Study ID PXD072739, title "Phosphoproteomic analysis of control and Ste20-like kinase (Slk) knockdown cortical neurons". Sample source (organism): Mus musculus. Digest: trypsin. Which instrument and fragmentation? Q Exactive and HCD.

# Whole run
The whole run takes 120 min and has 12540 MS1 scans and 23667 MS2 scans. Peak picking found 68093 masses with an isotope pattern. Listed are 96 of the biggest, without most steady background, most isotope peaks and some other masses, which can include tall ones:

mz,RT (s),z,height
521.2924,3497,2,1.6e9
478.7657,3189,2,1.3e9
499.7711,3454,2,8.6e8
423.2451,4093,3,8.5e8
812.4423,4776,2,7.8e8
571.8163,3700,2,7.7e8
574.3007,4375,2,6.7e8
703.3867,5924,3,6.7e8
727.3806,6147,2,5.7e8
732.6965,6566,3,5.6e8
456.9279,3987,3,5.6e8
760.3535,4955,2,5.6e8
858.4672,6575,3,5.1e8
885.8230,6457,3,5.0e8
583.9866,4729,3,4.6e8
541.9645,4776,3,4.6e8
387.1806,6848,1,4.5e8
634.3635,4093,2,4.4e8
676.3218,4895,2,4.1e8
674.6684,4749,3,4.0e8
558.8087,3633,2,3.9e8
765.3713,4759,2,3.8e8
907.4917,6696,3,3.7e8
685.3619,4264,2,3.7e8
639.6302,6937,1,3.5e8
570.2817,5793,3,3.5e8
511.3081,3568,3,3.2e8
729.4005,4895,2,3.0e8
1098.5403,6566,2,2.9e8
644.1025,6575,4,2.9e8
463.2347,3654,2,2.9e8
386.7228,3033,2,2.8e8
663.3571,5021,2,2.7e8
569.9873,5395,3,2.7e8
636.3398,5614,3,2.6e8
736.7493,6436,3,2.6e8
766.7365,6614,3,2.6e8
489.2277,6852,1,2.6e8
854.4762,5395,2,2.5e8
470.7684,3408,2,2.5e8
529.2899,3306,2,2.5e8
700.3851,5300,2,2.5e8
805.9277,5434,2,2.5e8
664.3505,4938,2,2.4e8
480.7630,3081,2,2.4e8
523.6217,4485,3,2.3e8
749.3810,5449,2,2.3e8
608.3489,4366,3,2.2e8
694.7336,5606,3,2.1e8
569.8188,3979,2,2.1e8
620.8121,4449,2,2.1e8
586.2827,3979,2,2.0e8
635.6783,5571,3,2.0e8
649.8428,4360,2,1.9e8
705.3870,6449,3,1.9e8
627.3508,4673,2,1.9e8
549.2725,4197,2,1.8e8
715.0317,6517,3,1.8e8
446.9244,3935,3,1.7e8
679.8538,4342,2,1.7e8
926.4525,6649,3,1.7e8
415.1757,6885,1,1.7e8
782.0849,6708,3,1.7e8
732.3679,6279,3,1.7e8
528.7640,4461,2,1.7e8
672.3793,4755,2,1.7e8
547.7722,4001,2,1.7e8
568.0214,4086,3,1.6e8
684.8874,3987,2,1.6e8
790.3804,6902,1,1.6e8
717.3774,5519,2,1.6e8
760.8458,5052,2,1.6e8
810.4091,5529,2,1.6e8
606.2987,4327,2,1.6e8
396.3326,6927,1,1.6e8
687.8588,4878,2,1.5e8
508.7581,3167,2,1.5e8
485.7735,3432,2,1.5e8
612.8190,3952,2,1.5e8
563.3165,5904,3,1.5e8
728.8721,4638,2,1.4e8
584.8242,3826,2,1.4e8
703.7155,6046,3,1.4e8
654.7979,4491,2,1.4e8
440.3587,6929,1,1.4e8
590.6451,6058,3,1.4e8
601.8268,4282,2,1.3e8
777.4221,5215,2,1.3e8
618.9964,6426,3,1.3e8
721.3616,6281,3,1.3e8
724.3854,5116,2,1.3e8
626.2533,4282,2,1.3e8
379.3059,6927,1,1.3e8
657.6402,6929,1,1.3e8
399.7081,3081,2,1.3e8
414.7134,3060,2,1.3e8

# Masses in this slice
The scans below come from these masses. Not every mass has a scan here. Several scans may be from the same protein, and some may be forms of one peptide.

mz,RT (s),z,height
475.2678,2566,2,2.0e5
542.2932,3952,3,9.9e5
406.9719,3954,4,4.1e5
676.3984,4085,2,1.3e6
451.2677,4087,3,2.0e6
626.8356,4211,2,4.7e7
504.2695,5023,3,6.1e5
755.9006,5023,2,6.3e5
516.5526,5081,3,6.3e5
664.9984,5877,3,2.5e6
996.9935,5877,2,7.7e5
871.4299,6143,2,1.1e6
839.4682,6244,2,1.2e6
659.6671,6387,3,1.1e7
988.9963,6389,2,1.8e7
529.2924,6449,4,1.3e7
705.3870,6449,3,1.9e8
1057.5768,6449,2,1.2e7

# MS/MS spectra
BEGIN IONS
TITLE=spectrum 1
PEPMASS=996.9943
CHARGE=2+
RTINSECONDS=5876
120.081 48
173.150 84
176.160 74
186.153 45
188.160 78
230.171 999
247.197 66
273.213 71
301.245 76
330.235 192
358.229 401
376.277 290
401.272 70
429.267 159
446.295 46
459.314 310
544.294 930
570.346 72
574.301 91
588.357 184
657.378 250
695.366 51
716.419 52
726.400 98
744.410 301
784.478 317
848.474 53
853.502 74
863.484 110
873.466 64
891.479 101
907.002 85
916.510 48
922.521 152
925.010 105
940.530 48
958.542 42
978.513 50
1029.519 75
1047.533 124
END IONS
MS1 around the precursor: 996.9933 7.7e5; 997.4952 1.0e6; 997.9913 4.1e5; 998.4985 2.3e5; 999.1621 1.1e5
Labelled peaks: 230.171 -> tag ion, 544.294 -> b3+, 358.229 -> b1+, 784.478 -> y5-CH4SO+, 459.314 -> y2-CH4SO+, 744.410 -> b5+, 376.277 -> y1+, 657.378 -> b4+, 330.235 -> a1+, 588.357 -> y3-CH4SO+, 429.267 -> b2+, 1047.533 -> b8-H3PO4+, 863.484 -> a6+, 891.479 -> b6+, 726.400 -> b5-H2O+, 401.272 -> a2+, 873.466 -> b6-H2O+, 848.474 -> y5+, 716.419 -> a5+, 978.513 -> b7+, 120.081 -> F immonium
Rank 1: [TMT6plex]-QADLSFSS[Phospho]PVEM[Oxidation]K[TMT6plex]
Conf.: 0.98
Protein: Heterogeneous nuclear ribonucleoproteins C1/C2 (Hnrnpc, Q9Z204)

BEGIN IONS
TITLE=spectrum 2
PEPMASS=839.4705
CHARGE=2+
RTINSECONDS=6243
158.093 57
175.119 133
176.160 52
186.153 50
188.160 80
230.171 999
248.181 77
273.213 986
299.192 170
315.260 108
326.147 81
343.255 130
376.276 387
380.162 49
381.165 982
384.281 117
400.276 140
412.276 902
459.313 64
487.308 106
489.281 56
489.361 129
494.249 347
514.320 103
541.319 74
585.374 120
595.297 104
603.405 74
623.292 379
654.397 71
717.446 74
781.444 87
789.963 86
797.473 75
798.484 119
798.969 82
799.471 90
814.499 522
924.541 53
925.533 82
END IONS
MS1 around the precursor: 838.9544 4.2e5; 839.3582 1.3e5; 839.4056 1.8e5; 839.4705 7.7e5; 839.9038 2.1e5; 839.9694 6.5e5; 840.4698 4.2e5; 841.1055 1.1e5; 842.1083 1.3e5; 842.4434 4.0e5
Labelled peaks: 230.171 -> tag ion, 381.165 -> b1+, 814.499 -> y5+, 376.276 -> y1+, 623.292 -> b3+, 494.249 -> b2+, 489.361 -> y2+, 595.297 -> a3+, 925.533 -> y6-NH3+, 326.147 -> int. PNN, 797.473 -> y5-NH3+, 717.446 -> y4+, 603.405 -> y3+
Rank 1: [TMT6plex]-C[Trioxidation]LELQPNNLK[TMT6plex]
Conf.: 0.90
Protein: PEX5-related protein (Pex5l, Q8C437)

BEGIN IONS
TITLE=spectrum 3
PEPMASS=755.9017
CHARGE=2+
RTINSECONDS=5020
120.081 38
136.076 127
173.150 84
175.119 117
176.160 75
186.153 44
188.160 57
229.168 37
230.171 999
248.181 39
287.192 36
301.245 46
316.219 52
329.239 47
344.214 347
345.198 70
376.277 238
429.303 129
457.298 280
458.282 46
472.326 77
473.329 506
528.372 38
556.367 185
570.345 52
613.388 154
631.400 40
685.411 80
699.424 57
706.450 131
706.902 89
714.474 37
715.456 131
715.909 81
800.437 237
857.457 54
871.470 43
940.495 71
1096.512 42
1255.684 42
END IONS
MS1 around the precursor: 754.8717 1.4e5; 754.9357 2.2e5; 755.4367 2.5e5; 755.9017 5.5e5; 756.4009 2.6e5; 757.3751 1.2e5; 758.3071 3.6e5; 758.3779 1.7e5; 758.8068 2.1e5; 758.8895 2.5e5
Labelled peaks: 230.171 -> tag ion, 473.329 -> y2+, 344.214 -> b1+, 457.298 -> b2+, 376.277 -> y1+, 800.437 -> b5+, 556.367 -> b3+, 613.388 -> y4-H3PO4+, 429.303 -> a2+, 685.411 -> b4+, 940.495 -> b7-H3PO4+, 857.457 -> y6-H3PO4+, 316.219 -> a1+, 871.470 -> b6+, 528.372 -> a3+
Rank 1: [TMT6plex]-NLVEDAS[Phospho]PK[TMT6plex]
Conf.: 0.99
Protein: A-kinase anchor protein SPHKAP (Sphkap, Q6NSW3)

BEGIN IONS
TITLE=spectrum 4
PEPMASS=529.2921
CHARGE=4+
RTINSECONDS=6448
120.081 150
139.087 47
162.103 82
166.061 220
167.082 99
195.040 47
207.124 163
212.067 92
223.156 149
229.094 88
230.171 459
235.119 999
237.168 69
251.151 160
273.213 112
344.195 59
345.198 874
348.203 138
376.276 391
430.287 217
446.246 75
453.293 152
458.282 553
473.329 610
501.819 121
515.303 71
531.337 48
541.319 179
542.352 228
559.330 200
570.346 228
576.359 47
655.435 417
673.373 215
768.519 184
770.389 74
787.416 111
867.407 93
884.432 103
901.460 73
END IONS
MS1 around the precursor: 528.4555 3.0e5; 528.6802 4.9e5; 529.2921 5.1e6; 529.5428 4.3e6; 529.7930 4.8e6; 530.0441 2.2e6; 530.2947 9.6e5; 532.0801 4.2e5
Labelled peaks: 235.119 -> int. PH, 345.198 -> b1+, 473.329 -> y2+, 458.282 -> b2+, 230.171 -> tag ion, 655.435 -> y4-H3PO4+, 376.276 -> y1+, 542.352 -> y3-H3PO4+, 430.287 -> a2+, 673.373 -> b4+, 559.330 -> b3+, 768.519 -> y5-H3PO4+, 541.319 -> b3-H2O+, 207.124 -> int. PH-CO, 251.151 -> int. HL, 453.293 -> y6-H3PO4++, 223.156 -> int. HL-CO, 348.203 -> int. IPH, 501.819 -> y7-H3PO4++, 787.416 -> b5+, 884.432 -> b6-NH3+, 229.094 -> int. NN, 770.389 -> b5-NH3+, 901.460 -> b6+, 237.168 -> y2++, 531.337 -> a3+
Rank 1: [TMT6plex]-DLTNNNIPHLLS[Phospho]PK[TMT6plex]
Conf.: 0.99
Protein: Cyclin-dependent kinase-like 5 (Cdkl5, Q3UTQ8)

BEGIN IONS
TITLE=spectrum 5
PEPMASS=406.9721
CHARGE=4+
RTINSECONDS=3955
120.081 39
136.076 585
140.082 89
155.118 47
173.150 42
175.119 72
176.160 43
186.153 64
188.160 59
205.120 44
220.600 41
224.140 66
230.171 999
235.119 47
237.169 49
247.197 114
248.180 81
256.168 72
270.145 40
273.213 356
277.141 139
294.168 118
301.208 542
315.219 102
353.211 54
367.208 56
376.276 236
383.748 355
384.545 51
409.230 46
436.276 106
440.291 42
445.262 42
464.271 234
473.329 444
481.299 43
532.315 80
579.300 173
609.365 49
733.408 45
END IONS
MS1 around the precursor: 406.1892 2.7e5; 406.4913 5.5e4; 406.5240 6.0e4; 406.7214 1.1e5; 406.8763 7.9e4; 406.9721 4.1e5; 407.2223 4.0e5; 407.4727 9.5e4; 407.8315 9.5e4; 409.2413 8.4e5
Labelled peaks: 230.171 -> tag ion, 136.076 -> Y immonium, 301.208 -> b1+, 473.329 -> y2+, 273.213 -> a1+, 383.748 -> y4++, 376.276 -> y1+, 464.271 -> b2+, 579.300 -> b3+, 294.168 -> int. HR, 436.276 -> a2+, 315.219 -> y3++, 532.315 -> y7-H3PO4++, 256.168 -> y4+++, 237.169 -> y2++, 440.291 -> y5++
Rank 1: [TMT6plex]-AYDS[Phospho]LHRPK[TMT6plex]
Conf.: 0.99
Protein: Protein enabled homolog (Enah, E9QKR1)

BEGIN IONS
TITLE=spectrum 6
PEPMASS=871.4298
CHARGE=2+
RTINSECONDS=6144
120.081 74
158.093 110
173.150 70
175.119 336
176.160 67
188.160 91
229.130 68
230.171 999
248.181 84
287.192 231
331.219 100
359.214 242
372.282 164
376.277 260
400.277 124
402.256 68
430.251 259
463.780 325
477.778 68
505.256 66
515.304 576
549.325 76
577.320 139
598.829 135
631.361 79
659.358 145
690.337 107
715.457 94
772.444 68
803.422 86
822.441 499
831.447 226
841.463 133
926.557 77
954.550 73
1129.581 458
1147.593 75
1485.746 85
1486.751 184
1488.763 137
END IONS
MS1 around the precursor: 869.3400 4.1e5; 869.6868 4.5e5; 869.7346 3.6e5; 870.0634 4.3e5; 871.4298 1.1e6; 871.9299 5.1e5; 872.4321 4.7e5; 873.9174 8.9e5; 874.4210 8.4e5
Labelled peaks: 230.171 -> tag ion, 515.304 -> b3+, 822.441 -> prec-H3PO4++, 1129.581 -> y12-H3PO4+, 175.119 -> y1+, 287.192 -> b1+, 372.282 -> a2+, 659.358 -> b5+, 841.463 -> b7-H3PO4+, 400.277 -> b2+, 158.093 -> y1-NH3+, 690.337 -> y7+, 803.422 -> y8+, 631.361 -> a5+, 954.550 -> b8-H3PO4+, 772.444 -> b6+, 229.130 -> y2-NH3+, 505.256 -> y5+
Rank 1: [TMT6plex]-GLDGSLS[Phospho]IGQGMAAR
Conf.: 0.99
Protein: Cyclin-dependent kinase-like 5 (Cdkl5, Q3UTQ8)

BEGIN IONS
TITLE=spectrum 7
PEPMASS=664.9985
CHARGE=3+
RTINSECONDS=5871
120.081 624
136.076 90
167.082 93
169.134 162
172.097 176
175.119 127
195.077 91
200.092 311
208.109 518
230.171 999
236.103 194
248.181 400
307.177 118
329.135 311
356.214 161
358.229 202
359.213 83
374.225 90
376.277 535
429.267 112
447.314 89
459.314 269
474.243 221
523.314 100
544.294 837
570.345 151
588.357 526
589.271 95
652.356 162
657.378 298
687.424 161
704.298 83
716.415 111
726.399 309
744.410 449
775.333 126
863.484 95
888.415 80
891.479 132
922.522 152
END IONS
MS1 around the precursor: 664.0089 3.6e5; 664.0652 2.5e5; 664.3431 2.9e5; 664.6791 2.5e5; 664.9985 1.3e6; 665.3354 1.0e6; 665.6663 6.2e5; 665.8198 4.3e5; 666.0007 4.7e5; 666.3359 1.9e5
The same neutral mass as scan 1, in a different charge state and at about the same time. Recurring here: scan 1's b1+, b2+, b3+, b4+, b5+, b6+ and y1+.
Labelled peaks: 230.171 -> tag ion, 544.294 -> b3+, 120.081 -> F immonium, 376.277 -> y1+, 588.357 -> y3-CH4SO+, 744.410 -> b5+, 726.399 -> b5-H2O+, 657.378 -> b4+, 459.314 -> y2-CH4SO+, 358.229 -> b1+, 652.356 -> y3+, 687.424 -> y4-CH4SO+, 891.479 -> b6+, 429.267 -> b2+, 716.415 -> a5+, 523.314 -> y2+, 863.484 -> a6+
Rank 1: [TMT6plex]-QADLSFSS[Phospho]PVEM[Oxidation]K[TMT6plex]
Conf.: 0.85
Other candidates: [TMT6plex]-QADLSFS[Phospho]SPVEM[Oxidation]K[TMT6plex] - 0.15
Positional isomers that this scan does not fully resolve.
Protein: Heterogeneous nuclear ribonucleoproteins C1/C2 (Hnrnpc, Q9Z204)

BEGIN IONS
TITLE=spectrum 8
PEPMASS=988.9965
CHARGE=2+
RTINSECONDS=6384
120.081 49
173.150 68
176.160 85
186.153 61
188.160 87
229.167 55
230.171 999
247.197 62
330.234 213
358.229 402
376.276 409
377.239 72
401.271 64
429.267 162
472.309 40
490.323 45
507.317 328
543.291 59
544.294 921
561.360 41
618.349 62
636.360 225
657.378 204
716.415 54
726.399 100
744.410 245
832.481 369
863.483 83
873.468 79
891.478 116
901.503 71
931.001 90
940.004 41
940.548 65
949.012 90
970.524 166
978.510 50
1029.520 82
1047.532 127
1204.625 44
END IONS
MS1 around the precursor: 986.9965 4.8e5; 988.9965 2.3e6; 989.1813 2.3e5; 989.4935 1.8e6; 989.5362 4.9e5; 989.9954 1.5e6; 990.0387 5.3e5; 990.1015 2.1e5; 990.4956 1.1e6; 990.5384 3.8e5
Against scan 7, this peptide measures about 16.00 Da lighter. Recurring here: scan 7's b1+, b2+, b3+, b4+, b5+, b6+ and y1+. Moved by the same mass: scan 7's y2+ to 507.317, y3+ to 636.360.
Labelled peaks: 230.171 -> tag ion, 544.294 -> b3+, 376.276 -> y1+, 358.229 -> b1+, 832.481 -> y5+, 507.317 -> y2+, 744.410 -> b5+, 636.360 -> y3+, 330.234 -> a1+, 657.378 -> b4+, 429.267 -> b2+, 1047.532 -> b8-H3PO4+, 891.478 -> b6+, 726.399 -> b5-H2O+, 863.483 -> a6+, 873.468 -> b6-H2O+, 901.503 -> y6-H3PO4+, 401.271 -> a2+, 618.349 -> y3-H2O+, 716.415 -> a5+, 978.510 -> b7+, 120.081 -> F immonium, 940.004 -> prec-H3PO4++
Rank 1: [TMT6plex]-QADLSFSS[Phospho]PVEMK[TMT6plex]
Conf.: 0.99
Protein: Heterogeneous nuclear ribonucleoproteins C1/C2 (Hnrnpc, Q9Z204)

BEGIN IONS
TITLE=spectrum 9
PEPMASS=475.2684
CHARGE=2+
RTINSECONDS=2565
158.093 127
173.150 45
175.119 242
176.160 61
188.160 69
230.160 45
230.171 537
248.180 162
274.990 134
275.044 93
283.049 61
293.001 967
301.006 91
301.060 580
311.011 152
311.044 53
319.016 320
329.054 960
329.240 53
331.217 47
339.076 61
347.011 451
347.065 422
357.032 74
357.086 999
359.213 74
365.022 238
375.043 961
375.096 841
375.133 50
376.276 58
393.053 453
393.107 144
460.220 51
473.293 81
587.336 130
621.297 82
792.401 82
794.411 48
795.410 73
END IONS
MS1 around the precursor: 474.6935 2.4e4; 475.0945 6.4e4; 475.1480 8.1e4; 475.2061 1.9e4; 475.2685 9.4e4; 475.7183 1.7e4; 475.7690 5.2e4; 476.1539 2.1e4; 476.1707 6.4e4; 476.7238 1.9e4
Labelled peaks: 230.171 -> tag ion, 175.119 -> y1+, 587.336 -> b4+, 158.093 -> y1-NH3+, 621.297 -> y6+, 473.293 -> b3+, 329.240 -> b1+, 460.220 -> y4-NH3+
Rank 1: [TMT6plex]-VSGNTSR
Conf.: 0.60
Protein: Heterogeneous nuclear ribonucleoproteins C1/C2 (Hnrnpc, Q9Z204), if the peptide is right

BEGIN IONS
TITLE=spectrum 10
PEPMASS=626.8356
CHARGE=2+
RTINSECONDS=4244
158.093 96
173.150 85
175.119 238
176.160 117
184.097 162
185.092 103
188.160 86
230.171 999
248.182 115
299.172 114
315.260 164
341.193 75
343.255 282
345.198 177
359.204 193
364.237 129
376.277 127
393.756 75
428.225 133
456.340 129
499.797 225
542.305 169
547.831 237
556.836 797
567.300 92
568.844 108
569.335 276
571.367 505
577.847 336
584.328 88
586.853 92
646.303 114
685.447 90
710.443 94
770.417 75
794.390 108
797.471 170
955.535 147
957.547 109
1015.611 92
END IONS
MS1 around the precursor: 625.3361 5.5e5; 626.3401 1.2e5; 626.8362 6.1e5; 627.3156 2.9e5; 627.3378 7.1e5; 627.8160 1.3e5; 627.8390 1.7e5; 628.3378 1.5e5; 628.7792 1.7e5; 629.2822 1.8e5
Labelled peaks: 230.171 -> tag ion, 571.367 -> b3+, 577.847 -> prec-H3PO4++, 343.255 -> b1+, 175.119 -> y1+, 359.204 -> y3+, 315.260 -> a1+, 428.225 -> y4-H3PO4+, 364.237 -> b4++, 456.340 -> b2+, 158.093 -> y1-NH3+, 710.443 -> b4-NH3+, 584.328 -> y5-H3PO4+, 341.193 -> y3-H2O+
Rank 1: [TMT6plex]-LLDRS[Phospho]PSR
Conf.: 0.80
Other candidates: [TMT6plex]-LLDRSPS[Phospho]R - 0.15
Positional isomers that this scan does not fully resolve.
Protein: Cyclin-dependent kinase-like 5 (Cdkl5, Q3UTQ8)

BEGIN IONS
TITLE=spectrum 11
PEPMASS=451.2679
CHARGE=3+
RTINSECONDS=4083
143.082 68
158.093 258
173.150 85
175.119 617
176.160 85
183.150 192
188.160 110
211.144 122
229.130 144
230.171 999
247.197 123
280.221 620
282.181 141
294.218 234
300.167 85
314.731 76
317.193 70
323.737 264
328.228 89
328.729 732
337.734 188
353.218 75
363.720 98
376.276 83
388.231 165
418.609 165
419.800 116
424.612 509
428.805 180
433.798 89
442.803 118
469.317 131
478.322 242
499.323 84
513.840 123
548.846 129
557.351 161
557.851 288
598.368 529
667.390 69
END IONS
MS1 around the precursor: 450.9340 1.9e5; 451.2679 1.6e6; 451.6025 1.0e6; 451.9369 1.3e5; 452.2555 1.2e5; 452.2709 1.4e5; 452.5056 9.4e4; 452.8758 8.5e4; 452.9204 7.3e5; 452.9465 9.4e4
Labelled peaks: 230.171 -> tag ion, 328.729 -> b2-H3PO4++, 175.119 -> y1+, 598.368 -> y6+, 158.093 -> y1-NH3+, 294.218 -> b1++, 418.609 -> prec-H3PO4+++, 388.231 -> y4+, 229.130 -> y2-NH3+, 282.181 -> int. PIA, 469.317 -> b5-H3PO4++, 433.798 -> b4-H3PO4++, 300.167 -> y3-NH3+, 353.218 -> int. PIAA, 317.193 -> y3+, 667.390 -> y7-H3PO4+
Rank 1: [TMT6plex]-K[TMT6plex]S[Phospho]PIAAAR
Conf.: 0.99
Protein: SH3 and multiple ankyrin repeat domains protein 3 (Shank3, Q4ACU6)

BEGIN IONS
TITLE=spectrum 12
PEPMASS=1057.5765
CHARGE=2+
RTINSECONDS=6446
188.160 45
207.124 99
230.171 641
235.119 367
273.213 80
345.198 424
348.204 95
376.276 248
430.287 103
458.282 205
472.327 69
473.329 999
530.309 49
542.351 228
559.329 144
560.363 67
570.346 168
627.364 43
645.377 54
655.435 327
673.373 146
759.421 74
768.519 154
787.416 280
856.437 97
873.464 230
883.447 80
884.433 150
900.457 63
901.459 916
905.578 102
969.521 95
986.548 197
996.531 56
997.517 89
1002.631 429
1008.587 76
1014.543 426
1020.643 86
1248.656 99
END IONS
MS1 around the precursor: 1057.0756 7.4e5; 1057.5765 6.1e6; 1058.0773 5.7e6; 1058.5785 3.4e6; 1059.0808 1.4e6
Same neutral mass as scan 4, at another charge and at about the same time. Shared peaks include scan 4's b1+, b2+, b3+, b4+, b5+, b6+, y1+ and y2+.
Labelled peaks: 473.329 -> y2+, 901.459 -> b6+, 230.171 -> tag ion, 1002.631 -> y7-H3PO4+, 1014.543 -> b7+, 345.198 -> b1+, 235.119 -> int. PH, 655.435 -> y4-H3PO4+, 787.416 -> b5+, 376.276 -> y1+, 873.464 -> a6+, 542.351 -> y3-H3PO4+, 458.282 -> b2+, 986.548 -> a7+, 768.519 -> y5-H3PO4+, 884.433 -> b6-NH3+, 673.373 -> b4+, 559.329 -> b3+, 430.287 -> a2+, 905.578 -> y6-H3PO4+, 207.124 -> int. PH-CO, 1248.656 -> b9+, 348.204 -> int. IPH, 997.517 -> b7-NH3+, 883.447 -> b6-H2O+, 1008.587 -> prec-H3PO4++, 759.421 -> a5+, 996.531 -> b7-H2O+, 645.377 -> a4+
Rank 1: [TMT6plex]-DLTNNNIPHLLS[Phospho]PK[TMT6plex]
Conf.: 0.99
Protein: Cyclin-dependent kinase-like 5 (Cdkl5, Q3UTQ8)

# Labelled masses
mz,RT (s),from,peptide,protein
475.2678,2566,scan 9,[TMT6plex]-VSGNTSR (uncertain),"Hnrnpc, if the peptide is right"
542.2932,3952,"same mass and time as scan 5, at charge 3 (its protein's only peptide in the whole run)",[TMT6plex]-AYDS[Phospho]LHRPK[TMT6plex],Enah (rests on one peptide)
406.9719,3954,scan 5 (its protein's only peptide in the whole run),[TMT6plex]-AYDS[Phospho]LHRPK[TMT6plex],Enah (rests on one peptide)
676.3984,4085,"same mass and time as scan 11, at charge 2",[TMT6plex]-K[TMT6plex]S[Phospho]PIAAAR,Shank3
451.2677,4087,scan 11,[TMT6plex]-K[TMT6plex]S[Phospho]PIAAAR,Shank3
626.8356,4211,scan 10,[TMT6plex]-LLDRS[Phospho]PSR (site uncertain),Cdkl5
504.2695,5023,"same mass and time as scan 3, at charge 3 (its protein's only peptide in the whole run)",[TMT6plex]-NLVEDAS[Phospho]PK[TMT6plex],Sphkap (rests on one peptide)
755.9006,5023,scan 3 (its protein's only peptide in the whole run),[TMT6plex]-NLVEDAS[Phospho]PK[TMT6plex],Sphkap (rests on one peptide)
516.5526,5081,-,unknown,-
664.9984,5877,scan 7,[TMT6plex]-QADLSFSS[Phospho]PVEM[Oxidation]K[TMT6plex] (site uncertain),Hnrnpc
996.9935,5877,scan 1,[TMT6plex]-QADLSFSS[Phospho]PVEM[Oxidation]K[TMT6plex],Hnrnpc
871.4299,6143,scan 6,[TMT6plex]-GLDGSLS[Phospho]IGQGMAAR,Cdkl5
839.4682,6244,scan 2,[TMT6plex]-C[Trioxidation]LELQPNNLK[TMT6plex],Pex5l
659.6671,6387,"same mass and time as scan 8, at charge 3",[TMT6plex]-QADLSFSS[Phospho]PVEMK[TMT6plex],Hnrnpc
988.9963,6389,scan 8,[TMT6plex]-QADLSFSS[Phospho]PVEMK[TMT6plex],Hnrnpc
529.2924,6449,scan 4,[TMT6plex]-DLTNNNIPHLLS[Phospho]PK[TMT6plex],Cdkl5
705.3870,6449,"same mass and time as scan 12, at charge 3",[TMT6plex]-DLTNNNIPHLLS[Phospho]PK[TMT6plex],Cdkl5
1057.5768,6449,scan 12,[TMT6plex]-DLTNNNIPHLLS[Phospho]PK[TMT6plex],Cdkl5

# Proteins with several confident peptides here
- Scans 4, 6, 10 and 12: 3 peptides of Cyclin-dependent kinase-like 5 (Cdkl5, Q3UTQ8). These scans cover residues 302-309, 396-409 and 624-638 of its 938 residues.